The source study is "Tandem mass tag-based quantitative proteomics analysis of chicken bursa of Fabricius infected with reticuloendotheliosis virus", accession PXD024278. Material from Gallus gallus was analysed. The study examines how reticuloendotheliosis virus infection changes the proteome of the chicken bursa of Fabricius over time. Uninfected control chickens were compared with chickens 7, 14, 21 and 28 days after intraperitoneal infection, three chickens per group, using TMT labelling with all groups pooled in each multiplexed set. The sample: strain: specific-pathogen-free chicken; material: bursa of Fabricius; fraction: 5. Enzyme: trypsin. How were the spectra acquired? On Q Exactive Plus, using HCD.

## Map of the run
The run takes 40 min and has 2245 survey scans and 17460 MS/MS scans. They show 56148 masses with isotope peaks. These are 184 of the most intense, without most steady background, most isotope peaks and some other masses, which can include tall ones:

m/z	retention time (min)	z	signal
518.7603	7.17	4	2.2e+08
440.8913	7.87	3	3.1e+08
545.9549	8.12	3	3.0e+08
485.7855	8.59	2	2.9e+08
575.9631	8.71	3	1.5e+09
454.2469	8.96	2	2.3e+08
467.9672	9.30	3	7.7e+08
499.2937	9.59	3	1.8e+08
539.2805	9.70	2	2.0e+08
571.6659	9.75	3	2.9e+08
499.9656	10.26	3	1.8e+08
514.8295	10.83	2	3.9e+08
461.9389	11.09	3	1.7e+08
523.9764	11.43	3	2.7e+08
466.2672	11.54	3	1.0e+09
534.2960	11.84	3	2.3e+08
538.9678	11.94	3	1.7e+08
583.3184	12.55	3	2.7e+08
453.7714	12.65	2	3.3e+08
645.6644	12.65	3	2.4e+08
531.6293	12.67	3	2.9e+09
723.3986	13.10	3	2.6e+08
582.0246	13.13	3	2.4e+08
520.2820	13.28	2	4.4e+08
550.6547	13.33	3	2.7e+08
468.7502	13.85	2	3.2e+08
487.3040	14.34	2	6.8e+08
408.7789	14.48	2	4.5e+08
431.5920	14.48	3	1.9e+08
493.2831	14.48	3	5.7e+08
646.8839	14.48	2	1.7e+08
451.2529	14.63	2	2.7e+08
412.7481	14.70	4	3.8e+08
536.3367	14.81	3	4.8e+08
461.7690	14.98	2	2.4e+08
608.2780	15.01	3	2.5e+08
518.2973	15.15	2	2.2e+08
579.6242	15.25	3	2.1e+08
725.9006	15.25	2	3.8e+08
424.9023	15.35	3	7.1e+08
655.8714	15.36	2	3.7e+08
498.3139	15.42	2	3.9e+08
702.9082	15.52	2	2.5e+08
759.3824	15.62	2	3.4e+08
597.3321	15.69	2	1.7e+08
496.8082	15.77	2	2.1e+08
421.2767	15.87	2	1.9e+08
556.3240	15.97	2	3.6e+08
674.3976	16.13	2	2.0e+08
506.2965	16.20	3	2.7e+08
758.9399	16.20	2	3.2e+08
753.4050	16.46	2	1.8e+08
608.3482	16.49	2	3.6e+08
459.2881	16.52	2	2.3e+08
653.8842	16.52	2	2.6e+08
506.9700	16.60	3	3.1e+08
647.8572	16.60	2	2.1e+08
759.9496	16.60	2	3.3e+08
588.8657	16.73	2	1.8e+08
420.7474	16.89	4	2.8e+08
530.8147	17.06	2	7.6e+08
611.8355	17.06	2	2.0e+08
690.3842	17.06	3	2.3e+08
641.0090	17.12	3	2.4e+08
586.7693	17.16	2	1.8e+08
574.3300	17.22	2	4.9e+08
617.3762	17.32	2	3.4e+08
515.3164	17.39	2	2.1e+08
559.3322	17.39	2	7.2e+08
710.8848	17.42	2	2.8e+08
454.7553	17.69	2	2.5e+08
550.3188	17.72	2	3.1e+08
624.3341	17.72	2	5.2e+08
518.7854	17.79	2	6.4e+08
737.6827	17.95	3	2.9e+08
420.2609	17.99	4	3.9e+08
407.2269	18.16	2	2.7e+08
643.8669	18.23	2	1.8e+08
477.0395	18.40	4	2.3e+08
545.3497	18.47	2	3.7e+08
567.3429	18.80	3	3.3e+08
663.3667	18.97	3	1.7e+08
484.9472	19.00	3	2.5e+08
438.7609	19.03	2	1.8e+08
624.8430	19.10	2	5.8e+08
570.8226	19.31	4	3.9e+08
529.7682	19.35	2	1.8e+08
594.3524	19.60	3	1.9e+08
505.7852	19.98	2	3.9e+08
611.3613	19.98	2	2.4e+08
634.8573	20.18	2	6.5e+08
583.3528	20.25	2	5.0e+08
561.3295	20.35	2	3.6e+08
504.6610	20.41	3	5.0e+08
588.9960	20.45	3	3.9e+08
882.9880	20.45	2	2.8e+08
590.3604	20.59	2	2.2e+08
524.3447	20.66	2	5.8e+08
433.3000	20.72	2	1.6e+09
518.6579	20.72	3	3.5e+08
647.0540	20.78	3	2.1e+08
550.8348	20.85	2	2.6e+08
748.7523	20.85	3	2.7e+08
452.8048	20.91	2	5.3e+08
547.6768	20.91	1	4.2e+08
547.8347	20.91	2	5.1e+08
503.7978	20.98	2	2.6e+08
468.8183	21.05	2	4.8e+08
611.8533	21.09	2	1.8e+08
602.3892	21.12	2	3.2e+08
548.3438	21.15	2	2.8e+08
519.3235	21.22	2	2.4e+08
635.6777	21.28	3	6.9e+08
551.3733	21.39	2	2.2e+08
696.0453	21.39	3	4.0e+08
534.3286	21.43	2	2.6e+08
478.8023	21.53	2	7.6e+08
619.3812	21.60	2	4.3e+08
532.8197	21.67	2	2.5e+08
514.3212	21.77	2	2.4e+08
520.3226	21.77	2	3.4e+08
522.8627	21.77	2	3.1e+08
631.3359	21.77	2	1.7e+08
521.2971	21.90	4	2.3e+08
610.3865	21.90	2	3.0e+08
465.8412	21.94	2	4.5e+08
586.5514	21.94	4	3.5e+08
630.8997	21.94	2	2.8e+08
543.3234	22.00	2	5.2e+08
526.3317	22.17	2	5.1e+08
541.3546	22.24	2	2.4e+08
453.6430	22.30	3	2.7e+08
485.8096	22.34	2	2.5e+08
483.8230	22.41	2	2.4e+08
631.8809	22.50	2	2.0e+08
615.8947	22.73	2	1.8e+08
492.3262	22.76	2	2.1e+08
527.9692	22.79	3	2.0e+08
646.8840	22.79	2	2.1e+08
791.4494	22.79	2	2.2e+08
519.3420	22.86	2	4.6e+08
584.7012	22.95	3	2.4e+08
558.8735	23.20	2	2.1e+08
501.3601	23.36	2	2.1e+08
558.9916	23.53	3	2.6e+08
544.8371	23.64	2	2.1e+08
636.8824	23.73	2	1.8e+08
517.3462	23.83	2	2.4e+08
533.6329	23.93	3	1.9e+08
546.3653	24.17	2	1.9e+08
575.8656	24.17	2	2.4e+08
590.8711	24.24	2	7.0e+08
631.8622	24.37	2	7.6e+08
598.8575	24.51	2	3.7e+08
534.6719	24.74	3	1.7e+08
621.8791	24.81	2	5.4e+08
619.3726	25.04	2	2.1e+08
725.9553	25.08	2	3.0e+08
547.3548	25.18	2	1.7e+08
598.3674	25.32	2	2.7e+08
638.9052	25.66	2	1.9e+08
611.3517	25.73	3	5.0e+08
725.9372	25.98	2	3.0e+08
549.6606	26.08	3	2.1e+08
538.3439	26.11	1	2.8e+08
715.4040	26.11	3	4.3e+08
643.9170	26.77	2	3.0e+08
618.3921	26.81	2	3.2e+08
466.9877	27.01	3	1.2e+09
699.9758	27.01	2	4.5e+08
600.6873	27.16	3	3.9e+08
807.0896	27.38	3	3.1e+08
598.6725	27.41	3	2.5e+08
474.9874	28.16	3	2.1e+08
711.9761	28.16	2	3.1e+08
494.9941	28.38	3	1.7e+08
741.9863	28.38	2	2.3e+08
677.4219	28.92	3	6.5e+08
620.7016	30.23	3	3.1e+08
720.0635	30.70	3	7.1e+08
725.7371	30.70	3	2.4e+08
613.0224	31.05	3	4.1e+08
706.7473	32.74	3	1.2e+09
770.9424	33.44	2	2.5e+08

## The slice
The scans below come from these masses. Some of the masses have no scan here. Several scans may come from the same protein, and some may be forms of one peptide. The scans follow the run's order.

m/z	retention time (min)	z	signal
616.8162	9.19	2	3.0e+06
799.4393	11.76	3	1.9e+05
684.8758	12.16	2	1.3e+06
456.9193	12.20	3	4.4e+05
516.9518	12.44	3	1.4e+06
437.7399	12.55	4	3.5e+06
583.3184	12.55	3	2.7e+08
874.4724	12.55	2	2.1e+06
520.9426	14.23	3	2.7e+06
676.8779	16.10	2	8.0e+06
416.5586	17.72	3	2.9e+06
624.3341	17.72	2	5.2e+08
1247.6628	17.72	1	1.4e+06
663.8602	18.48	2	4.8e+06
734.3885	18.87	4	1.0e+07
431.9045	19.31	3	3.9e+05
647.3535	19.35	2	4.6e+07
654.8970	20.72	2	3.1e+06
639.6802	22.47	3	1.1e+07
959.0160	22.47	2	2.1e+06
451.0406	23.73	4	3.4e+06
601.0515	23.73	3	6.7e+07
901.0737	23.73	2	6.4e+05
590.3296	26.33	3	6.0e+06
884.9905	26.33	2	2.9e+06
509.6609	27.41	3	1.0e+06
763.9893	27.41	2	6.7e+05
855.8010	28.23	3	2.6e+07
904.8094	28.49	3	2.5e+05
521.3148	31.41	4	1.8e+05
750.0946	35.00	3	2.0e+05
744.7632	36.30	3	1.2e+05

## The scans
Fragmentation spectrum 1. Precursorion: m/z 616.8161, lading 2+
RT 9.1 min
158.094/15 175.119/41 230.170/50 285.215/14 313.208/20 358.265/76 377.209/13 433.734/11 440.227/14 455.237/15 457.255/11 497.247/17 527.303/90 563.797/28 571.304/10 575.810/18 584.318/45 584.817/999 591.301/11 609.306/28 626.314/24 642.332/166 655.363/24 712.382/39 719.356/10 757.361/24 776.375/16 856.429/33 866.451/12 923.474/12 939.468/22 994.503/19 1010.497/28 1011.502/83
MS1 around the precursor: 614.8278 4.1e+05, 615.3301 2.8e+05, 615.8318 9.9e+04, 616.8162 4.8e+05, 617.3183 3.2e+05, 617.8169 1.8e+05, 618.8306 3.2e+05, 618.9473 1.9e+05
Peak annotations: {"158.09": "y1-NH3", "175.12": "y1", "230.17": "tag ion", "377.21": "b1", "440.23": "y5-NH3", "457.26": "y5", "497.25": "y6-NH3", "527.30": "b3-CH4SO", "584.82": "precursor-CH4SO^2", "591.30": "b3", "642.33": "y8", "655.36": "b5-CH4SO", "712.38": "b6-CH4SO", "719.36": "b5", "757.36": "y9", "776.38": "b6", "856.43": "y10", "923.47": "b9-CH4SO"}
Putative peptide: [TMT6plex]-M[Oxidation]VN[Deamidated]GAGPGGAR, 0.99
Protein: V-type proton ATPase subunit B (ATP6V1B, P49712)

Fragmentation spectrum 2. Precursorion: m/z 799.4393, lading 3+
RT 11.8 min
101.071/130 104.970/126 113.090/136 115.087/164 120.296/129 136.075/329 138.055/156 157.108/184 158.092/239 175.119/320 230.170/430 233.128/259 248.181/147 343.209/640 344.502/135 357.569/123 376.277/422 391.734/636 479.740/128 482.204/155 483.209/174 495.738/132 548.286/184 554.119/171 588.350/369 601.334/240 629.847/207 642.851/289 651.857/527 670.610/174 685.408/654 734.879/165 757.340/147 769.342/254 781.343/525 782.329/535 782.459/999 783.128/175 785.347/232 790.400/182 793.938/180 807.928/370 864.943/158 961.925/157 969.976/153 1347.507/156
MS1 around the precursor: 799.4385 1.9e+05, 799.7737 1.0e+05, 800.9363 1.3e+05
Peak annotations: {"101.07": "imm Q", "230.17": "tag ion", "343.21": "y4^2", "376.28": "y1", "391.73": "y5^2", "588.35": "y3", "601.33": "b9^2", "642.85": "b10-H2O^2", "651.86": "b10^2", "685.41": "y4", "782.46": "y5", "807.93": "b13^2"}
Putative peptide: [TMT6plex]-K[TMT6plex]EGEGAGGGTPSQPPPDK[TMT6plex], 0.90
Protein: SKI2 subunit of superkiller complex (SKIV2L, A0A8V0ZZI7)

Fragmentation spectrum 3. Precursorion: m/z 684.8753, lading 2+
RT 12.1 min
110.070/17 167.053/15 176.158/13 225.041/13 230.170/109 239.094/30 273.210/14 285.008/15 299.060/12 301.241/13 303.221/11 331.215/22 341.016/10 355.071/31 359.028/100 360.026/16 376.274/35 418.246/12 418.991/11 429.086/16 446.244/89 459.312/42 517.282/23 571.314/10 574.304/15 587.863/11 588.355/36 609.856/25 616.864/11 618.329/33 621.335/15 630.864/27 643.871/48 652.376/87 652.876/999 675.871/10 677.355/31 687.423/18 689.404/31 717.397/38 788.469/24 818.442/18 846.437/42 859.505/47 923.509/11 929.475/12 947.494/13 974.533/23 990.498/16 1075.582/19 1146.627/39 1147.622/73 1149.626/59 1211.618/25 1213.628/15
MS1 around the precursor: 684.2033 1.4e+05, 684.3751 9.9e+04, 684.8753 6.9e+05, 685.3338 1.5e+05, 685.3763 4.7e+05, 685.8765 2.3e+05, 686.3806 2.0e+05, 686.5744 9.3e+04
Peak annotations: {"230.17": "tag ion", "303.22": "a1", "331.22": "b1", "376.27": "y1", "418.25": "a2", "446.24": "b2", "459.31": "y2-CH4SO", "517.28": "b3", "588.36": "y3-CH4SO", "618.33": "b4", "652.88": "precursor-CH4SO^2", "675.87": "precursor-H2O^2", "687.42": "y4-CH4SO", "689.40": "a5", "717.40": "b5", "788.47": "y5-CH4SO", "818.44": "a6", "846.44": "b6", "859.51": "y6-CH4SO", "923.51": "y6", "929.48": "b7-CH4SO", "974.53": "y7-CH4SO"}
Putative peptide: [TMT6plex]-TDATVEM[Oxidation]K[TMT6plex], 0.90
Protein: Drebrin (DBN1, P18302)

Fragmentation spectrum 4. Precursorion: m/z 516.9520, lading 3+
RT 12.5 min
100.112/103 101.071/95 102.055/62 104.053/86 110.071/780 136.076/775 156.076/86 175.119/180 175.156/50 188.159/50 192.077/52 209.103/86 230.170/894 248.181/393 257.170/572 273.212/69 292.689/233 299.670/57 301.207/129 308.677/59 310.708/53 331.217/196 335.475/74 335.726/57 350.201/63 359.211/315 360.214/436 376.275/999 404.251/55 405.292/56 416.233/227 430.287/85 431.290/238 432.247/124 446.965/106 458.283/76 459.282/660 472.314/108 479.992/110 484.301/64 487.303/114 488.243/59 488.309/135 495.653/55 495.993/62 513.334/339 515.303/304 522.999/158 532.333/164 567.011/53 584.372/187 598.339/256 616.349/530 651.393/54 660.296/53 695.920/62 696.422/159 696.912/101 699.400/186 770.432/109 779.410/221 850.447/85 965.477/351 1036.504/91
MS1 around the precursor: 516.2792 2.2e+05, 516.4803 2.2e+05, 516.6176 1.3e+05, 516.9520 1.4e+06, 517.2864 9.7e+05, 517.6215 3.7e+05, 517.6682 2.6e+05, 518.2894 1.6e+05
Peak annotations: {"102.06": "imm E", "110.07": "imm H", "136.08": "imm Y", "209.10": "int AH", "230.17": "tag ion", "257.17": "y2^2", "292.69": "y3^2", "350.20": "y4^2", "376.28": "y1", "416.23": "b2", "487.30": "a3", "513.33": "y2", "515.30": "b3", "584.37": "y3", "598.34": "b4-H2O", "616.35": "b4", "699.40": "y4", "770.43": "y5", "779.41": "b5", "850.45": "b6", "965.48": "b7", "1036.50": "b8"}
Putative peptide: [TMT6plex]-GEVTYADAHK[TMT6plex], 0.99
Protein: RRM domain-containing protein (RCJMB04_20j14, Q5ZJ59)

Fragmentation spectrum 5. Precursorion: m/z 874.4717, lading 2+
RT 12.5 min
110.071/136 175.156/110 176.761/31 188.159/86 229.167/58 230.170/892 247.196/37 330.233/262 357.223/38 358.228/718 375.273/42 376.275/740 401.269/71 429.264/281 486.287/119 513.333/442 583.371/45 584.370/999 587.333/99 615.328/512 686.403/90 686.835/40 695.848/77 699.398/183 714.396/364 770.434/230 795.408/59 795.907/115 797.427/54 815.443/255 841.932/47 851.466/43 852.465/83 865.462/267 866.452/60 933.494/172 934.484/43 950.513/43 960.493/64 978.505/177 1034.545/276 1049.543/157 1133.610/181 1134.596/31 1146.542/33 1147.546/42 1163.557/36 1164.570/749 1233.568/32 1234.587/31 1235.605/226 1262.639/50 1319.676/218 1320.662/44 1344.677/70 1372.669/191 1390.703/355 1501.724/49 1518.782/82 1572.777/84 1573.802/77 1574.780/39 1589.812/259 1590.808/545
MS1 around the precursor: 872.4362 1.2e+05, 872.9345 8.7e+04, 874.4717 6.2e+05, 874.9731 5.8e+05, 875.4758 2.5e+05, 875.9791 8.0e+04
Against scan 4, the neutral mass is about 199.09 Da heavier. The peaks in common include that scan's y1, y2, y3, y4 and y5. Shifted by that mass: that scan's b2 to 615.33 (b4 here), b3 to 714.40 (b5 here), b4 to 815.44 (b6 here), b5 to 978.51 (b7 here), b6 to 1049.54 (b8 here).
Peak annotations: {"110.07": "imm H", "230.17": "tag ion", "330.23": "a1", "358.23": "b1", "376.28": "y1", "401.27": "a2", "429.26": "b2", "486.29": "b3", "513.33": "y2", "584.37": "y3", "587.33": "a4", "615.33": "b4", "686.40": "a5", "686.84": "b11^2", "699.40": "y4", "714.40": "b5", "770.43": "y5", "797.43": "b6-H2O", "815.44": "b6", "865.46": "precursor-H2O^2", "933.49": "y6", "950.51": "a7", "960.49": "b7-H2O", "978.51": "b7", "1034.55": "y7", "1049.54": "b8", "1133.61": "y8", "1147.55": "b9-NH3", "1164.57": "b9", "1235.61": "b10", "1319.68": "y10", "1344.68": "a11", "1372.67": "b11", "1390.70": "y11"}
Putative peptide: [TMT6plex]-QAGEVTYADAHK[TMT6plex], 0.99
Protein: RRM domain-containing protein (RCJMB04_20j14, Q5ZJ59)

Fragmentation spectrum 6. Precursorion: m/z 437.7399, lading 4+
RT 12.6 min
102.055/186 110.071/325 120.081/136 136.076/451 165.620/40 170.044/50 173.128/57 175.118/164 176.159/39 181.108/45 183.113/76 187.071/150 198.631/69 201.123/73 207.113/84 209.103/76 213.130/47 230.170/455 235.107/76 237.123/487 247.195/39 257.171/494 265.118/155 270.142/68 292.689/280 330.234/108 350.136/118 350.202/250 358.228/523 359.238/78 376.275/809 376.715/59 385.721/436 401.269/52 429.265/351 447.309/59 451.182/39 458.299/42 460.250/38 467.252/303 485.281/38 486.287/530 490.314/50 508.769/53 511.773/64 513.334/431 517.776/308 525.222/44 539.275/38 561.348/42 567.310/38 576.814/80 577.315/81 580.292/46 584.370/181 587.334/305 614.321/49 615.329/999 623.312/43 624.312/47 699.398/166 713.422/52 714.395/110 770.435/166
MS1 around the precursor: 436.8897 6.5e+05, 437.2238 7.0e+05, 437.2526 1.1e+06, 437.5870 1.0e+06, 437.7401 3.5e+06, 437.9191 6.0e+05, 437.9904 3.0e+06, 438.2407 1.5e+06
Same neutral mass as scan 5, at another charge and at about the same time. Recurring here: that scan's b3, b4, b5, y1, y2, y3, y4 and y5.
Peak annotations: {"102.06": "imm E", "110.07": "imm H", "136.08": "imm Y", "173.13": "int VT-CO", "181.11": "int AH-CO", "183.11": "int VT-H2O", "187.07": "int GE", "201.12": "int VT", "207.11": "int YA-CO", "209.10": "int AH", "230.17": "tag ion", "235.11": "int YA", "237.12": "int TY-CO", "257.17": "y2^2", "265.12": "int TY", "292.69": "y3^2", "330.23": "a1", "350.14": "int YAD", "350.20": "y4^2", "358.23": "b1", "376.28": "y1", "376.72": "y5-H2O^2", "385.72": "y5^2", "401.27": "a2", "429.27": "b2", "451.18": "int TYAD", "467.25": "y6^2", "486.29": "b3", "508.77": "y7-H2O^2", "513.33": "y2", "517.78": "y7^2", "567.31": "y8^2", "584.37": "y3", "587.33": "a4", "615.33": "b4", "623.31": "y9-NH3^2", "699.40": "y4", "714.40": "b5", "770.44": "y5"}
Putative peptide: [TMT6plex]-QAGEVTYADAHK[TMT6plex], 0.99
Protein: RRM domain-containing protein (RCJMB04_20j14, Q5ZJ59)

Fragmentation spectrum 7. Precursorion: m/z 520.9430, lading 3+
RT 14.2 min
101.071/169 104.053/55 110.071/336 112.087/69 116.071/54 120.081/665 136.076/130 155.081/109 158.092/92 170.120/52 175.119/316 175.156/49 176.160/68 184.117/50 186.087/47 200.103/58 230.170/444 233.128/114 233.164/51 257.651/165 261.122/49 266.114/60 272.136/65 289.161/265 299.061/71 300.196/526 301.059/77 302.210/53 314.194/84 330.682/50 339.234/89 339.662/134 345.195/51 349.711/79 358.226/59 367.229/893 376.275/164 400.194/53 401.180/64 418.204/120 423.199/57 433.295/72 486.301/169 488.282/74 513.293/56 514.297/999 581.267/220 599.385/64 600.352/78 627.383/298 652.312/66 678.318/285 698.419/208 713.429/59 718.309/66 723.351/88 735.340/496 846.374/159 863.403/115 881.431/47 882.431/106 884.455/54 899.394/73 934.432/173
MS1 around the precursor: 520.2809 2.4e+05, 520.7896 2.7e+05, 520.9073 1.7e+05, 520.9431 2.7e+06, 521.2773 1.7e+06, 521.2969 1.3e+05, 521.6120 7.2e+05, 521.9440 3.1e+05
Peak annotations: {"101.07": "imm Q", "110.07": "imm H", "112.09": "imm R-NH3", "120.08": "imm F", "136.08": "imm Y", "155.08": "int GP", "158.09": "y1-NH3", "175.12": "y1", "184.12": "b1^2", "186.09": "int QG", "200.10": "int AQ", "230.17": "tag ion", "233.13": "int PY-CO", "257.65": "b2^2", "261.12": "int PY", "272.14": "y2-NH3", "289.16": "y2", "314.19": "b3^2", "339.23": "a1", "339.66": "y5^2", "349.71": "b4^2", "367.23": "b1", "400.19": "y3-H2O", "401.18": "y3-NH3", "418.20": "y3", "423.20": "y7-H2O^2", "486.30": "a2", "514.30": "b2", "581.27": "y4", "599.39": "a3", "627.38": "b3", "678.32": "y5", "698.42": "b4", "718.31": "y6-NH3", "735.34": "y6", "846.37": "y7-NH3", "863.40": "y7", "934.43": "y8"}
Putative peptide: [TMT6plex]-HFIAQGPYENR, 0.99
Protein: a variant or close relative of V-type proton ATPase subunit B (ATP6V1B, P49712)

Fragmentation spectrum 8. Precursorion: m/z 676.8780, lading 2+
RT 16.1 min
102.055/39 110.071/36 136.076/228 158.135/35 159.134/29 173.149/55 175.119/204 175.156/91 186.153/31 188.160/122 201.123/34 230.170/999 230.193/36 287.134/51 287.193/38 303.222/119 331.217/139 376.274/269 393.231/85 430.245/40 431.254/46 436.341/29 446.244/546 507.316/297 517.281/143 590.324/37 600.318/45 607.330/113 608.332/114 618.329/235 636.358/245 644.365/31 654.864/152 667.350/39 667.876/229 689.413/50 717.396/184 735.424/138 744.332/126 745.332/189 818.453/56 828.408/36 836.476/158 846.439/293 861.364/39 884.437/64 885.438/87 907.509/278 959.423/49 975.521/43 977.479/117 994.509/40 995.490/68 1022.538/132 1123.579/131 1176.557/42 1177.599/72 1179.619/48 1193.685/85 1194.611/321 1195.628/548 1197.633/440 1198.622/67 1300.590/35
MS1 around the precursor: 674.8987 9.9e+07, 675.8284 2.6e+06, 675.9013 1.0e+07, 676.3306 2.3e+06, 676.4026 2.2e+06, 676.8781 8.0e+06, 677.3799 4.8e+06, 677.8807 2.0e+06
Compared with scan 3, this peptide measures about 15.99 Da lighter. Recurring here: that scan's b1, b2, b3, b4, b5, b6 and y1. Shifted by that mass: scan 3's y6 to 907.51.
Peak annotations: {"102.06": "imm E", "201.12": "int TV", "230.17": "tag ion", "303.22": "a1", "331.22": "b1", "376.27": "y1", "446.24": "b2", "507.32": "y2", "517.28": "b3", "600.32": "b4-H2O", "618.33": "b4", "636.36": "y3", "667.88": "precursor-H2O^2", "717.40": "b5", "735.42": "y4", "836.48": "y5", "846.44": "b6", "907.51": "y6", "977.48": "b7", "1022.54": "y7"}
Putative peptide: [TMT6plex]-TDATVEMK[TMT6plex], 0.99
Protein: Drebrin (DBN1, P18302)

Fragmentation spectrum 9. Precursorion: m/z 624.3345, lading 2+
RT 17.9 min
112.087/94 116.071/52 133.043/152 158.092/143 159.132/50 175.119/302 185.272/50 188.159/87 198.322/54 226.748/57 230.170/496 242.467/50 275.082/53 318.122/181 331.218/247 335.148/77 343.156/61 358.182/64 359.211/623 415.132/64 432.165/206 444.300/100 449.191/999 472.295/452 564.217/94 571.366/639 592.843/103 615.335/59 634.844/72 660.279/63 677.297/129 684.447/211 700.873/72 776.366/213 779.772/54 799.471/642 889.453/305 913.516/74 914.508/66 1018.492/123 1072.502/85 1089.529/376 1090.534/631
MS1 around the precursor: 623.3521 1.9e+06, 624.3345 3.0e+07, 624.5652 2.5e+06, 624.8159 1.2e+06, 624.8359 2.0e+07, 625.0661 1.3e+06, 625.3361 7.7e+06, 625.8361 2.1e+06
Peak annotations: {"112.09": "imm R-NH3", "133.04": "imm C(cam)", "158.09": "y1-NH3", "175.12": "y1", "230.17": "tag ion", "275.08": "int NC[Carbamidomethyl]", "318.12": "y2-NH3", "331.22": "a1", "335.15": "y2", "359.21": "b1", "432.17": "y3-NH3", "444.30": "a2", "449.19": "y3", "472.30": "b2", "564.22": "y4", "571.37": "b3", "660.28": "y5-NH3", "677.30": "y5", "684.45": "b4", "776.37": "y6", "799.47": "b5", "889.45": "y7", "913.52": "b6"}
Putative peptide: [TMT6plex]-ELVLDNC[Carbamidomethyl]R, 0.99
Protein: Acidic leucine-rich nuclear phosphoprotein 32 family member (ANP32A, A0A8V0Z1K7)

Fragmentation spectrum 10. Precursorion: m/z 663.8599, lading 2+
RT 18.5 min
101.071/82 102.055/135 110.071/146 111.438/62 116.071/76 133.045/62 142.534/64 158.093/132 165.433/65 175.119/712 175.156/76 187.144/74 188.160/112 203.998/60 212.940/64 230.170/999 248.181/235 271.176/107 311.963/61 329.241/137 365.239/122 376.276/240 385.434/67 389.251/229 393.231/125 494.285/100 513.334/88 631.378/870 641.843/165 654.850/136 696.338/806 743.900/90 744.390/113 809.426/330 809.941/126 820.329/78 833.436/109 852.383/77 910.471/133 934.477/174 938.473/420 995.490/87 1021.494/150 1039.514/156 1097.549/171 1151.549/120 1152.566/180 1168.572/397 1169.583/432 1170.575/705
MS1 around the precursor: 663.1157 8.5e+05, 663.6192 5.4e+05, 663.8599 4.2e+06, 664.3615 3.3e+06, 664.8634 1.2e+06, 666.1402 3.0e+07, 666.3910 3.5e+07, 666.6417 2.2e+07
Peak annotations: {"102.06": "imm E", "158.09": "y1-NH3", "175.12": "y1", "230.17": "tag ion", "271.18": "y2-NH3", "365.24": "a1", "389.25": "y3", "393.23": "b1", "494.29": "b2", "631.38": "y5", "654.85": "precursor-H2O^2", "696.34": "b4", "809.43": "b5", "833.44": "y7", "910.47": "a6", "934.48": "y8", "938.47": "b6", "1021.49": "b7-H2O", "1039.51": "b7"}
Putative peptide: [TMT6plex]-YTSDIETLR, 0.99
Protein: Desmoplakin (DSP, A0A8V0Y884)

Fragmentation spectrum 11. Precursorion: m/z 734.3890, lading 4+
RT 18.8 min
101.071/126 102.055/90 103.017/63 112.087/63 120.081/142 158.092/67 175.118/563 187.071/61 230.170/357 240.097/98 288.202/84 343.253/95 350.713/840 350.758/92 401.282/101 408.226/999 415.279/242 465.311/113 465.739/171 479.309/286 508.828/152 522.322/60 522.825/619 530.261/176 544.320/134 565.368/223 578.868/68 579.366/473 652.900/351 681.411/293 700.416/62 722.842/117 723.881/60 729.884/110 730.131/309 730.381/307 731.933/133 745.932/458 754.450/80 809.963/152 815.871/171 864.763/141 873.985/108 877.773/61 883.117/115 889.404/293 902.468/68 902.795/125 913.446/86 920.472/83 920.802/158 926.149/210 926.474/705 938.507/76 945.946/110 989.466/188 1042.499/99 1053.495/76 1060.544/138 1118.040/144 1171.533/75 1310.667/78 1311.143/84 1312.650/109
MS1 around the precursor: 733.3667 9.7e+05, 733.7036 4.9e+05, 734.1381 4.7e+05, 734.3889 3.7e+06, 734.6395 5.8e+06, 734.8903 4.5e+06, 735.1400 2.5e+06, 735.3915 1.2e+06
Peak annotations: {"101.07": "imm Q", "102.06": "imm E", "112.09": "imm R-NH3", "120.08": "imm F", "158.09": "y1-NH3", "175.12": "y1", "187.07": "int GE", "230.17": "tag ion", "288.20": "y2", "343.25": "b1", "350.71": "y5^2", "350.76": "b2^2", "408.23": "y6^2", "415.28": "b3^2", "465.74": "y7^2", "479.31": "b4^2", "522.83": "b5^2", "530.26": "y8^2", "544.32": "y4", "579.37": "b6^2", "652.90": "b7^2", "681.41": "b8^2", "700.42": "y5", "722.84": "y11^2", "729.88": "precursor-H2O^4", "730.13": "precursor-NH3^4", "730.38": "precursor-NH3^4+i", "745.93": "b9^2", "809.96": "b10^2", "815.87": "y13^2", "864.76": "y19^3", "873.99": "b11^2", "883.12": "b18^3", "889.40": "y14^2", "913.45": "y7-NH3", "920.80": "b19^3", "938.51": "b12^2", "945.95": "y15^2", "989.47": "y16^2", "1053.50": "y17^2", "1060.54": "b14^2", "1171.53": "y9-NH3"}
Putative peptide: [TMT6plex]-LK[TMT6plex]EQSIFGEQQEEDDRQQLR, 0.99
Protein: Drebrin (DBN1, P18302)

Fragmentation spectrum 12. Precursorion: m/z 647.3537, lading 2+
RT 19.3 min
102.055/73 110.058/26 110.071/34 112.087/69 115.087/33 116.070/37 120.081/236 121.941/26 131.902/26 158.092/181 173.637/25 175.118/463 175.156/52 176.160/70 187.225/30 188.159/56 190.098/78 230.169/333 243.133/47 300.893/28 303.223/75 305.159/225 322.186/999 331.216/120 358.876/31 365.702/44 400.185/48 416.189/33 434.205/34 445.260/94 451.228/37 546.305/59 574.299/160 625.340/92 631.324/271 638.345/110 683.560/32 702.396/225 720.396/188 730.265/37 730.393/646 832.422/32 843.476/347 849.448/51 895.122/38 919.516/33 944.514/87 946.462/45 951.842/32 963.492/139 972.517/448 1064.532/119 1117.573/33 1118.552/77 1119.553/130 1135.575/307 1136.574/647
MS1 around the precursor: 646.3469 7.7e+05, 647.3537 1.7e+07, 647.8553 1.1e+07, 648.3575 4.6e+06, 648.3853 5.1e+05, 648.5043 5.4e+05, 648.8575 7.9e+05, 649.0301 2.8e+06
Peak annotations: {"102.06": "imm E", "112.09": "imm R-NH3", "120.08": "imm F", "158.09": "y1-NH3", "175.12": "y1", "230.17": "tag ion", "243.13": "int IE", "303.22": "a1", "305.16": "y2-NH3", "322.19": "y2", "331.22": "b1", "434.21": "y3-NH3", "445.26": "b2", "451.23": "y3", "546.31": "a3", "574.30": "b3", "631.32": "b4", "638.35": "precursor-H2O^2", "702.40": "y6-H2O", "720.40": "y6", "730.39": "b5", "832.42": "y7-NH3", "843.48": "b6", "849.45": "y7", "946.46": "y8-NH3", "963.49": "y8", "972.52": "b7"}
Putative peptide: [TMT6plex]-TNEGVIEFR, 0.99
Protein: RRM domain-containing protein (RCJMB04_20j14, Q5ZJ59)

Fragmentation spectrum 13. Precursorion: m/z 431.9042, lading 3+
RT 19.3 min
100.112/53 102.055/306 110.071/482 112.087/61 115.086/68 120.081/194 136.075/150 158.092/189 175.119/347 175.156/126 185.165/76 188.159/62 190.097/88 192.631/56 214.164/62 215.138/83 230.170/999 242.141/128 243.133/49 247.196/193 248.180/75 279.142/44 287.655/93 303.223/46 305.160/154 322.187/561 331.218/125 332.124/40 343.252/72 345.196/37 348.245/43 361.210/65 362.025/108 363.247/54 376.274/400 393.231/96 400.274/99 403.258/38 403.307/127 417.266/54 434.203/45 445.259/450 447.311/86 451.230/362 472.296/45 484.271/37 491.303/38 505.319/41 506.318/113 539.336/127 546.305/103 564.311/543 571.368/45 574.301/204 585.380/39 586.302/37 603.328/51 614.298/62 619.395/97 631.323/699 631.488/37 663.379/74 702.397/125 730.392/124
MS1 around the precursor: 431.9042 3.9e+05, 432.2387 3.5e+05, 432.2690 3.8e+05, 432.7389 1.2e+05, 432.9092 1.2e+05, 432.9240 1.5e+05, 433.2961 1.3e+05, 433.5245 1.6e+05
The same neutral mass as scan 12, at another charge and at about the same time. Shared peaks include that scan's b1, b2, b3, b4, b5, y1, y2 and y3.
Peak annotations: {"102.06": "imm E", "112.09": "imm R-NH3", "120.08": "imm F", "158.09": "y1-NH3", "175.12": "y1", "215.14": "int IE-CO", "230.17": "tag ion", "243.13": "int IE", "303.22": "a1", "305.16": "y2-NH3", "322.19": "y2", "331.22": "b1", "417.27": "a2", "434.20": "y3-NH3", "445.26": "b2", "451.23": "y3", "546.31": "a3", "564.31": "y4", "574.30": "b3", "603.33": "a4", "614.30": "b4-NH3", "631.32": "b4", "663.38": "y5", "702.40": "y6-H2O", "730.39": "b5"}
Putative peptide: [TMT6plex]-TNEGVIEFR, 0.99
Protein: RRM domain-containing protein (RCJMB04_20j14, Q5ZJ59)

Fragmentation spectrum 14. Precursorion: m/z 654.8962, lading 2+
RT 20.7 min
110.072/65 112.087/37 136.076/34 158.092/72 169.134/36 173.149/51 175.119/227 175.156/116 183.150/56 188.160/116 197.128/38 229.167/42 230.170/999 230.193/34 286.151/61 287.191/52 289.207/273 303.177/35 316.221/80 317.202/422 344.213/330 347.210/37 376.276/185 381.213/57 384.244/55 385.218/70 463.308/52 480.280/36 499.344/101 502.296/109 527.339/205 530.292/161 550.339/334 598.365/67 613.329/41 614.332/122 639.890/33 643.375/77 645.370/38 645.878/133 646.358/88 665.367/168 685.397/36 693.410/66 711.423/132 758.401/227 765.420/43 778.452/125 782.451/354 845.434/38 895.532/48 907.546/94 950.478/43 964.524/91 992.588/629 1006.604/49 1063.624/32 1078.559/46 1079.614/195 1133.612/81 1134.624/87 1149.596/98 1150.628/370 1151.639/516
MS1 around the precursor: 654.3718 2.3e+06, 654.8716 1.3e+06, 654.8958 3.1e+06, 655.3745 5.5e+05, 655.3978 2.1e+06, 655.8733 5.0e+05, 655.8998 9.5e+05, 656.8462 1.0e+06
Peak annotations: {"112.09": "imm R-NH3", "158.09": "y1-NH3", "175.12": "y1", "230.17": "tag ion", "286.15": "y3-NH3", "289.21": "a1", "303.18": "y3", "317.20": "b1", "381.21": "int PSPV", "385.22": "y4-NH3", "480.28": "int PSPVV", "499.34": "a3", "527.34": "b3", "598.37": "y6", "685.40": "y7", "693.41": "b5-H2O", "711.42": "b5", "765.42": "y8-NH3", "782.45": "y8", "895.53": "y9", "907.55": "b7", "992.59": "y10", "1006.60": "b8", "1063.62": "b9"}
Putative peptide: [TMT6plex]-SPLPSPVVGAR, 0.99
Protein: Synaptopodin (SYNPO, A0A8V0YQQ2)

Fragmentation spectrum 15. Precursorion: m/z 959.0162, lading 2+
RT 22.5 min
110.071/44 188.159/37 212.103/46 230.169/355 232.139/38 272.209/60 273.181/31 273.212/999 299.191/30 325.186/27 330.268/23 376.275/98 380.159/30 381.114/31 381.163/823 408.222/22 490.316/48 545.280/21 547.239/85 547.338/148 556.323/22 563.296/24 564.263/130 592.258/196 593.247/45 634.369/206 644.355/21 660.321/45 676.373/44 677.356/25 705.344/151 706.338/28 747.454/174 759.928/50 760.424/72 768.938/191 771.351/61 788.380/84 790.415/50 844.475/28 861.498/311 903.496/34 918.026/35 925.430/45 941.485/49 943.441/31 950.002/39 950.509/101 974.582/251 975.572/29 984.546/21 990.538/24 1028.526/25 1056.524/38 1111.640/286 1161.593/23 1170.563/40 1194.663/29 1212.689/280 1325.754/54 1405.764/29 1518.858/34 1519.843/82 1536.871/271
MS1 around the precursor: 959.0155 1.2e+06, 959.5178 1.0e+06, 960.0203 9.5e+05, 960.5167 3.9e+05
Peak annotations: {"110.07": "imm H", "212.10": "int PN", "230.17": "tag ion", "325.19": "int PNL", "376.28": "y1", "381.16": "b1", "490.32": "y2", "547.34": "y3", "556.32": "y8^2", "563.30": "int PNLTH", "564.26": "a3", "592.26": "b3", "634.37": "y4", "676.37": "int PNLTHL", "705.34": "b4", "747.45": "y5", "759.93": "y12-H2O^2", "760.42": "y12-NH3^2", "768.94": "y12^2", "788.38": "b5-H2O", "844.48": "y6-NH3", "861.50": "y6", "925.43": "b6-H2O", "943.44": "b6", "950.00": "precursor-H2O^2", "950.51": "precursor-NH3^2", "974.58": "y7", "1056.52": "b7", "1111.64": "y8", "1212.69": "y9", "1518.86": "y12-H2O", "1519.84": "y12-NH3", "1536.87": "y12"}
Putative peptide: [TMT6plex]-C[Trioxidation]PNLTHLNLSGNK[TMT6plex], 0.90
Protein: Acidic leucine-rich nuclear phosphoprotein 32 family member (ANP32A, A0A8V0Z1K7)

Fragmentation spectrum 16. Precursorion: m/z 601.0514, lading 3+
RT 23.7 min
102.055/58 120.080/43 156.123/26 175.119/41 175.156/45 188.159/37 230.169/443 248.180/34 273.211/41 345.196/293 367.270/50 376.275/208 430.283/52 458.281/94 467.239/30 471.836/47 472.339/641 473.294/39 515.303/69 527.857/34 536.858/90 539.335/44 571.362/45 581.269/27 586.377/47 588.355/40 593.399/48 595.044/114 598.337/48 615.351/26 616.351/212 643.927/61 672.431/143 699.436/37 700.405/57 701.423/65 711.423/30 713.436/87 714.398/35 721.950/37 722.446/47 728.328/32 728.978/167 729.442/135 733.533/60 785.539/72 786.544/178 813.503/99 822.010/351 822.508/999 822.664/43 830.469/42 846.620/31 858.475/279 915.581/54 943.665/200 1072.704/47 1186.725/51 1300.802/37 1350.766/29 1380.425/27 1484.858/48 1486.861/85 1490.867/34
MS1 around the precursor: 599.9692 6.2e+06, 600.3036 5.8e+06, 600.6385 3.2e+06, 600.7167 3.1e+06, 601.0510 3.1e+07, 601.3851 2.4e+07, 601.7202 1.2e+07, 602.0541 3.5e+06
Peak annotations: {"102.06": "imm E", "230.17": "tag ion", "345.20": "b1", "367.27": "y2^2", "376.28": "y1", "430.28": "a2", "458.28": "b2", "472.34": "y4^2", "515.30": "b3", "527.86": "y5-H2O^2", "536.86": "y5^2", "588.36": "a4", "593.40": "y6^2", "595.04": "precursor-H2O^3", "598.34": "b4-H2O", "616.35": "b4", "643.93": "y7^2", "672.43": "y8^2", "711.42": "b5-H2O", "713.44": "b9^2", "728.98": "y9^2", "729.44": "b5", "733.53": "y2", "846.62": "y3", "858.48": "b6", "943.67": "y4", "1072.70": "y5"}
Putative peptide: [TMT6plex]-DLGTIEPLK[TMT6plex]K[TMT6plex], 0.99
Protein: Acidic leucine-rich nuclear phosphoprotein 32 family member (ANP32A, A0A8V0Z1K7)

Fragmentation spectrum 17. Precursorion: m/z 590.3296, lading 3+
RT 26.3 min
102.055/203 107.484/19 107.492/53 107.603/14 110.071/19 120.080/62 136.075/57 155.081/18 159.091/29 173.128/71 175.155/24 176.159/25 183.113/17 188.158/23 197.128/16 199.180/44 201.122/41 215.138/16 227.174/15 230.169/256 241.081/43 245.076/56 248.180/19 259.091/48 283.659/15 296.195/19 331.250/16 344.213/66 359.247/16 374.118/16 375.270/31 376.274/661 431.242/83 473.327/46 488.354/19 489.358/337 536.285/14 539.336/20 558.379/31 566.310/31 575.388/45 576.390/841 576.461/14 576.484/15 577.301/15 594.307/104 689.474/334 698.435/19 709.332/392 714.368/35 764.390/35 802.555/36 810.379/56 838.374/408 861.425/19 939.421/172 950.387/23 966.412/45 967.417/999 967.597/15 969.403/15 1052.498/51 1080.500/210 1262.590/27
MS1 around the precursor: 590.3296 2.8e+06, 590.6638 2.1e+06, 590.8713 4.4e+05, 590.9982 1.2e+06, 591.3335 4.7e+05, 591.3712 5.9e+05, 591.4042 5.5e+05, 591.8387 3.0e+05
Peak annotations: {"102.06": "imm E", "136.08": "imm Y", "173.13": "int IS-CO", "183.11": "int IS-H2O", "199.18": "int II-CO", "201.12": "int IS", "227.17": "int II", "230.17": "tag ion", "241.08": "int EE-H2O", "245.08": "int DE", "259.09": "int EE", "344.21": "b1", "359.25": "y1-NH3", "374.12": "int DEE", "376.27": "y1", "431.24": "b2", "489.36": "y2", "558.38": "y3-H2O", "566.31": "a3", "576.39": "y3", "594.31": "b3", "689.47": "y4", "709.33": "b4", "802.56": "y5", "810.38": "a5", "838.37": "b5", "939.42": "a6", "950.39": "b6-NH3", "967.42": "b6", "1080.50": "b7"}
Putative peptide: [TMT6plex]-NSYDEEIISLK[TMT6plex], 0.99
Protein: Desmoplakin (DSP, A0A8V0Y884)

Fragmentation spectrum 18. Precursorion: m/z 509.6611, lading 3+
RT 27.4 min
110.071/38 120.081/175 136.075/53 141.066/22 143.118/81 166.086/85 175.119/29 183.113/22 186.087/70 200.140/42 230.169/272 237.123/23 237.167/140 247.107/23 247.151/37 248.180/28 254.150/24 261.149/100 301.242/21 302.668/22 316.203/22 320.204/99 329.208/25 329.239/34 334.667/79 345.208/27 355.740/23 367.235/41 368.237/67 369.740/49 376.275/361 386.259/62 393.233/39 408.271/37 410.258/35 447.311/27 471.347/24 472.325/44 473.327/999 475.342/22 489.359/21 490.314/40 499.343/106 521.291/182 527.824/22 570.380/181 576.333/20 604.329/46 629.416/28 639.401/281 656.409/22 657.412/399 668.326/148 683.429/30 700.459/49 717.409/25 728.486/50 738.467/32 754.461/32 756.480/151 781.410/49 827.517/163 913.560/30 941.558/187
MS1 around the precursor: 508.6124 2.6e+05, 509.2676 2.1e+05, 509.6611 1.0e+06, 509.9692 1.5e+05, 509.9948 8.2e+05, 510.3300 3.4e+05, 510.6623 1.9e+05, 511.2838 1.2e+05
Peak annotations: {"186.09": "int AN", "230.17": "tag ion", "237.17": "y2^2", "301.24": "a1", "329.24": "b1", "376.28": "y1", "386.26": "b2", "471.35": "a3", "473.33": "y2", "499.34": "b3", "570.38": "b4", "629.42": "a5", "639.40": "b5-H2O", "657.41": "b5", "683.43": "y4-NH3", "700.46": "y4", "728.49": "a6", "738.47": "b6-H2O", "754.46": "y5-NH3", "756.48": "b6", "827.52": "b7", "913.56": "a8", "941.56": "b8"}
Putative peptide: [TMT6plex]-VGLASVANLPK[TMT6plex], 0.99
Protein: Acidic leucine-rich nuclear phosphoprotein 32 family member (ANP32A, A0A8V0Z1K7)

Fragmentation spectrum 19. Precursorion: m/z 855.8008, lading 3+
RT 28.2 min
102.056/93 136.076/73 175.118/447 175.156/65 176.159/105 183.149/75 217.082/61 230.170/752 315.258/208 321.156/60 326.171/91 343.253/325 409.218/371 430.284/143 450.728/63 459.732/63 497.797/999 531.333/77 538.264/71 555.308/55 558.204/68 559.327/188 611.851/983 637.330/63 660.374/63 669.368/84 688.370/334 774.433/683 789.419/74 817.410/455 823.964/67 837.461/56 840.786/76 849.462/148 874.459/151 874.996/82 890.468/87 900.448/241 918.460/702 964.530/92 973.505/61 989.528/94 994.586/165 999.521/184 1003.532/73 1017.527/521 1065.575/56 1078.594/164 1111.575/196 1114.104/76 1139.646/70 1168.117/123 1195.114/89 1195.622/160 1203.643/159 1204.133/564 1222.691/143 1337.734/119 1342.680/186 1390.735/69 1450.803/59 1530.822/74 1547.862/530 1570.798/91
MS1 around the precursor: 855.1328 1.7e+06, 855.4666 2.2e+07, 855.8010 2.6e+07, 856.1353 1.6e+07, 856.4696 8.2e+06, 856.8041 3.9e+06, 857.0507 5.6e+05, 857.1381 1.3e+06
Peak annotations: {"102.06": "imm E", "136.08": "imm Y", "175.12": "y1", "217.08": "int SE", "230.17": "tag ion", "315.26": "a1", "321.16": "y2-NH3", "326.17": "int PLD", "343.25": "b1", "409.22": "y3", "430.28": "b2", "497.80": "y6^2", "531.33": "a3", "538.26": "y4", "555.31": "y7^2", "559.33": "b3", "611.85": "y8^2", "637.33": "y5", "660.37": "a4", "669.37": "y9^2", "688.37": "b4", "774.43": "y11^2", "789.42": "a5", "817.41": "b5", "823.96": "y12^2", "849.46": "precursor-H2O^3", "890.47": "a6", "900.45": "b6-H2O", "918.46": "b6", "964.53": "b13^2", "989.53": "a7", "994.59": "y6", "999.52": "b7-H2O", "1003.53": "y15^2", "1017.53": "b7", "1078.59": "b15^2", "1111.58": "y17^2", "1114.10": "b16^2", "1222.69": "y8", "1337.73": "y9", "1342.68": "b10", "1450.80": "y10", "1530.82": "y11-NH3", "1547.86": "y11", "1570.80": "b12"}
Putative peptide: [TMT6plex]-LSEEETVPLDLDK[TMT6plex]VEAYR at M+1, 0.99
Protein: Desmoplakin (DSP, A0A8V0Y884)

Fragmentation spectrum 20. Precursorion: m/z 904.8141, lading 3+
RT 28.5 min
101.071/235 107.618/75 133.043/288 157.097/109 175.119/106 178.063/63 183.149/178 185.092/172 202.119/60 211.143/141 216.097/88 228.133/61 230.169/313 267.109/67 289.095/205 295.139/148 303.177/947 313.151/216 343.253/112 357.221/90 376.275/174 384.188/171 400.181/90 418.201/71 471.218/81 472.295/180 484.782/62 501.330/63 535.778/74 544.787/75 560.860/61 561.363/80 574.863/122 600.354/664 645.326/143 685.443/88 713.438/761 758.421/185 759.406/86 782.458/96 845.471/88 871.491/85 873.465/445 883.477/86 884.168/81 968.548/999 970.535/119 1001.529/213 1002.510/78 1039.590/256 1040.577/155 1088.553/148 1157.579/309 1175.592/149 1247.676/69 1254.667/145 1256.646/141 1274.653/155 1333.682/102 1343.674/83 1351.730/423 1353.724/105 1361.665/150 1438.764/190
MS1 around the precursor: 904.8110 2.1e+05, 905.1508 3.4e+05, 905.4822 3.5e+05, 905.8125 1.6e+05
Peak annotations: {"101.07": "imm Q", "133.04": "imm C(cam)", "157.10": "int SP-CO", "175.12": "y1", "183.15": "int PL-CO", "185.09": "int SP", "211.14": "int PL", "216.10": "int QS", "228.13": "int LN", "230.17": "tag ion", "289.10": "int C[Carbamidomethyl]Q", "295.14": "int PSQ-H2O", "303.18": "y2", "313.15": "int PSQ", "343.25": "b1", "384.19": "int PSQA", "400.18": "int SPSQ", "418.20": "y3", "471.22": "int NLDQ", "472.30": "b2", "484.78": "y8^2", "600.35": "b3", "645.33": "y5", "685.44": "a4", "713.44": "b4", "758.42": "y6", "845.47": "a5", "871.49": "y7", "873.47": "b5", "968.55": "y8", "1001.53": "b6", "1039.59": "y9", "1088.55": "b7", "1157.58": "b8-H2O", "1175.59": "b8", "1254.67": "y11", "1256.65": "b9-H2O", "1274.65": "b9", "1343.67": "b10-H2O", "1351.73": "y12", "1438.76": "y13"}
Putative peptide: [TMT6plex]-IEQIC[Carbamidomethyl]QSSVSPSQAPLLNLDQR, 0.99
Protein: Fanconi anemia protein FancA (FANCA, B3Y9I3)

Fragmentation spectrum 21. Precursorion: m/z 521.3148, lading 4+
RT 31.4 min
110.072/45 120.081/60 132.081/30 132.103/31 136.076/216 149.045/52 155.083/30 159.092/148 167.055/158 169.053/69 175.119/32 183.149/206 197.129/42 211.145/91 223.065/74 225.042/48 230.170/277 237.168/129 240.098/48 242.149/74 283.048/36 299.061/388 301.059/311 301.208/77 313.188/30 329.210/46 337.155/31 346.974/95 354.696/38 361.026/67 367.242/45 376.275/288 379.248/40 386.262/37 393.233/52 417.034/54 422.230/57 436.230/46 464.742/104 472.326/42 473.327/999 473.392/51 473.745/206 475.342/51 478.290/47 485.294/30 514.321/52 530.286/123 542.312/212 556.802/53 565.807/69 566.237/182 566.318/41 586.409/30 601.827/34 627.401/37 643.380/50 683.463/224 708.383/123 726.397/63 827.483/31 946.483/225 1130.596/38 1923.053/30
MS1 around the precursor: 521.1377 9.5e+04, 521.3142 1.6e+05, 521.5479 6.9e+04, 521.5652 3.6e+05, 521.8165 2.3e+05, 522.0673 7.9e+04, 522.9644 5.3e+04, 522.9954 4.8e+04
Peak annotations: {"136.08": "imm Y", "230.17": "tag ion", "237.17": "y2^2", "242.15": "int GLA", "301.21": "b1", "313.19": "int GLAA", "376.28": "y1", "473.33": "y2", "485.29": "b3", "514.32": "a4", "542.31": "b4", "586.41": "y3", "683.46": "y4", "708.38": "b6-H2O", "726.40": "b6", "946.48": "b8", "1130.60": "b10"}
Putative peptide: [TMT6plex]-APSGPSYGLAAVVPLPK[TMT6plex], 0.99
Protein: Synaptopodin (SYNPO, A0A8V0YQQ2)

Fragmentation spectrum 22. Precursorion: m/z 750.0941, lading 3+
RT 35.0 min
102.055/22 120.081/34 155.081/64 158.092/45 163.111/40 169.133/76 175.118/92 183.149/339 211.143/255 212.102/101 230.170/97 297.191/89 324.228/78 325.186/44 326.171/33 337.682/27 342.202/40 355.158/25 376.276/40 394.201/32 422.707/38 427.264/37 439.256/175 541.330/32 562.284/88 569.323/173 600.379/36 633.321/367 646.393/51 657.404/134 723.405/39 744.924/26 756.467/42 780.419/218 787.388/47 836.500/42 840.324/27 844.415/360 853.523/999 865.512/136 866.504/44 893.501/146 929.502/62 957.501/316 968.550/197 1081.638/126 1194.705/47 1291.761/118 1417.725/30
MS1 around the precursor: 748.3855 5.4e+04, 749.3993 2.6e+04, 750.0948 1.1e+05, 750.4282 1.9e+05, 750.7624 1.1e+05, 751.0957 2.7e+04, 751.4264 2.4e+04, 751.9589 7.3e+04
Peak annotations: {"155.08": "int PG", "158.09": "y1-NH3", "175.12": "y1", "183.15": "int LP-CO", "211.14": "int LP", "212.10": "int PGG", "230.17": "tag ion", "324.23": "int LPL", "325.19": "int PGGL", "326.17": "int LDP", "342.20": "int LLD", "427.26": "y8^2", "439.26": "int PLLD", "562.28": "b4", "569.32": "b5-CH4SO", "600.38": "y5", "633.32": "b5", "646.39": "y12^2", "657.40": "y6", "756.47": "y7", "780.42": "b8-CH4SO", "787.39": "b7", "836.50": "y8-NH3", "844.42": "b8", "853.52": "y8", "893.50": "b9-CH4SO", "929.50": "a9", "957.50": "b9", "968.55": "y9", "1081.64": "y10", "1194.71": "y11", "1291.76": "y12"}
Putative peptide: [TMT6plex]-M[Oxidation]AGGAPGGLPLLDPVGALQLR, 0.99
Protein: SKI2 subunit of superkiller complex (SKIV2L, A0A8V0ZZI7)

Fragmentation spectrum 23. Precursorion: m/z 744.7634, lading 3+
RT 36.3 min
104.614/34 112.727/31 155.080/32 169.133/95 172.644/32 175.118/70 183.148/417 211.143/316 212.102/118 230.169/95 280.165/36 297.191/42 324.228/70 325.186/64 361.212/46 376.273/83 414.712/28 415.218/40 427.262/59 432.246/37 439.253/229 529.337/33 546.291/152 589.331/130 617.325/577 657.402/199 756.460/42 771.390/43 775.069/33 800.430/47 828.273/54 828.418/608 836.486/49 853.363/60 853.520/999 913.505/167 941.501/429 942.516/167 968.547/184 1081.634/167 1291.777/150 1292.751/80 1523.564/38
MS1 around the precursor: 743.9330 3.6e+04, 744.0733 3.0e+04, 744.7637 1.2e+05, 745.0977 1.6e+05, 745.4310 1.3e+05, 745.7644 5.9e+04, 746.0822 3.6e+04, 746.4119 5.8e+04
Compared with scan 22, this peptide measures about 15.99 Da lighter. Shared peaks include scan 22's y1, y6, y7, y8, y8^2, y9, y10 and y12. Moved by the same mass: scan 22's b4 to 546.29, b5 to 617.33, b7 to 771.39, b8 to 828.42, b9 to 941.50.
Peak annotations: {"155.08": "int PG", "175.12": "y1", "183.15": "int LP-CO", "211.14": "int LP", "212.10": "int PGG", "230.17": "tag ion", "324.23": "int LPL", "325.19": "int PGGL", "361.21": "b1", "427.26": "y8^2", "432.25": "b2", "439.25": "int PLLD", "529.34": "y4", "546.29": "b4", "589.33": "a5", "617.33": "b5", "657.40": "y6", "756.46": "y7", "771.39": "b7", "828.42": "b8", "836.49": "y8-NH3", "853.52": "y8", "913.51": "a9", "941.50": "b9", "968.55": "y9", "1081.63": "y10", "1291.78": "y12"}
Putative peptide: [TMT6plex]-MAGGAPGGLPLLDPVGALQLR, 0.99
Protein: SKI2 subunit of superkiller complex (SKIV2L, A0A8V0ZZI7)

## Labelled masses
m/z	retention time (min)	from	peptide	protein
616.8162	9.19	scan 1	[TMT6plex]-M[Oxidation]VN[Deamidated]GAGPGGAR	ATP6V1B
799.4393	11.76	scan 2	[TMT6plex]-K[TMT6plex]EGEGAGGGTPSQPPPDK[TMT6plex]	SKIV2L
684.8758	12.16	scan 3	[TMT6plex]-TDATVEM[Oxidation]K[TMT6plex]	DBN1
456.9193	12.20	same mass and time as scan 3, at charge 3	[TMT6plex]-TDATVEM[Oxidation]K[TMT6plex]	DBN1
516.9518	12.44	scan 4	[TMT6plex]-GEVTYADAHK[TMT6plex]	RRM domain-containing protein (Q5ZJ59)
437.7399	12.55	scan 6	[TMT6plex]-QAGEVTYADAHK[TMT6plex]	RRM domain-containing protein (Q5ZJ59)
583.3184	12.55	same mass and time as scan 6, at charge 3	[TMT6plex]-QAGEVTYADAHK[TMT6plex]	RRM domain-containing protein (Q5ZJ59)
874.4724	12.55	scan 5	[TMT6plex]-QAGEVTYADAHK[TMT6plex]	RRM domain-containing protein (Q5ZJ59)
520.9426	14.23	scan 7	[TMT6plex]-HFIAQGPYENR	a variant or close relative of ATP6V1B
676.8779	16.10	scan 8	[TMT6plex]-TDATVEMK[TMT6plex]	DBN1
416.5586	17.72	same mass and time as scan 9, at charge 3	[TMT6plex]-ELVLDNC[Carbamidomethyl]R	ANP32A
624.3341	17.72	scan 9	[TMT6plex]-ELVLDNC[Carbamidomethyl]R	ANP32A
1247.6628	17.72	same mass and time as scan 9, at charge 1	[TMT6plex]-ELVLDNC[Carbamidomethyl]R	ANP32A
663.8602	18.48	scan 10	[TMT6plex]-YTSDIETLR	DSP
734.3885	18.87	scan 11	[TMT6plex]-LK[TMT6plex]EQSIFGEQQEEDDRQQLR	DBN1
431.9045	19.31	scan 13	[TMT6plex]-TNEGVIEFR	RRM domain-containing protein (Q5ZJ59)
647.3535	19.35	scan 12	[TMT6plex]-TNEGVIEFR	RRM domain-containing protein (Q5ZJ59)
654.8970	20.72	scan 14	[TMT6plex]-SPLPSPVVGAR	SYNPO
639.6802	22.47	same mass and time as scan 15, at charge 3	[TMT6plex]-C[Trioxidation]PNLTHLNLSGNK[TMT6plex]	ANP32A
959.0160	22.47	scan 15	[TMT6plex]-C[Trioxidation]PNLTHLNLSGNK[TMT6plex]	ANP32A
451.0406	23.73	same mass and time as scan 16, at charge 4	[TMT6plex]-DLGTIEPLK[TMT6plex]K[TMT6plex]	ANP32A
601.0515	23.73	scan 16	[TMT6plex]-DLGTIEPLK[TMT6plex]K[TMT6plex]	ANP32A
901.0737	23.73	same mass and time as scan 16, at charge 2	[TMT6plex]-DLGTIEPLK[TMT6plex]K[TMT6plex]	ANP32A
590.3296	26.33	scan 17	[TMT6plex]-NSYDEEIISLK[TMT6plex]	DSP
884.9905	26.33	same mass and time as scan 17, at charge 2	[TMT6plex]-NSYDEEIISLK[TMT6plex]	DSP
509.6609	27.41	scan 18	[TMT6plex]-VGLASVANLPK[TMT6plex]	ANP32A
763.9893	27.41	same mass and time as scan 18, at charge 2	[TMT6plex]-VGLASVANLPK[TMT6plex]	ANP32A
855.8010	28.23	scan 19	[TMT6plex]-LSEEETVPLDLDK[TMT6plex]VEAYR at M+1	DSP
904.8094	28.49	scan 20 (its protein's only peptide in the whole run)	[TMT6plex]-IEQIC[Carbamidomethyl]QSSVSPSQAPLLNLDQR	FANCA (rests on one peptide)
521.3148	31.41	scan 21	[TMT6plex]-APSGPSYGLAAVVPLPK[TMT6plex]	SYNPO
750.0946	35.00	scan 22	[TMT6plex]-M[Oxidation]AGGAPGGLPLLDPVGALQLR	SKIV2L
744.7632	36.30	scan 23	[TMT6plex]-MAGGAPGGLPLLDPVGALQLR	SKIV2L

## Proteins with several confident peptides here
- Scans 1 and 7: 2 peptides of V-type proton ATPase subunit B (ATP6V1B, P49712) or of its close relatives.
- Scans 2, 22 and 23: 2 peptides of SKI2 subunit of superkiller complex (SKIV2L, A0A8V0ZZI7). These scans cover residues 213-230 and 964-984 of its 1239 residues.
- Scans 3, 8 and 11: 2 peptides of Drebrin (DBN1, P18302). These scans cover residues 166-173 and 251-270 of its 652 residues.
- Scans 4, 5, 6, 12 and 13: 3 peptides of RRM domain-containing protein (RCJMB04_20j14, Q5ZJ59). These scans cover residues 133-144 and 147-155 of its 348 residues.
- Scans 9, 15, 16 and 18: 4 peptides of Acidic leucine-rich nuclear phosphoprotein 32 family member (ANP32A, A0A8V0Z1K7). These scans cover residues 58-65, 89-99, 124-136 and 139-148 of its 318 residues.
- Scans 10, 17 and 19: 3 peptides of Desmoplakin (DSP, A0A8V0Y884). These scans cover residues 796-813, 1358-1368 and 1662-1670 of its 2861 residues.
- Scans 14 and 21: 2 peptides of Synaptopodin (SYNPO, A0A8V0YQQ2). These scans cover residues 539-555 and 1045-1055 of its 1114 residues.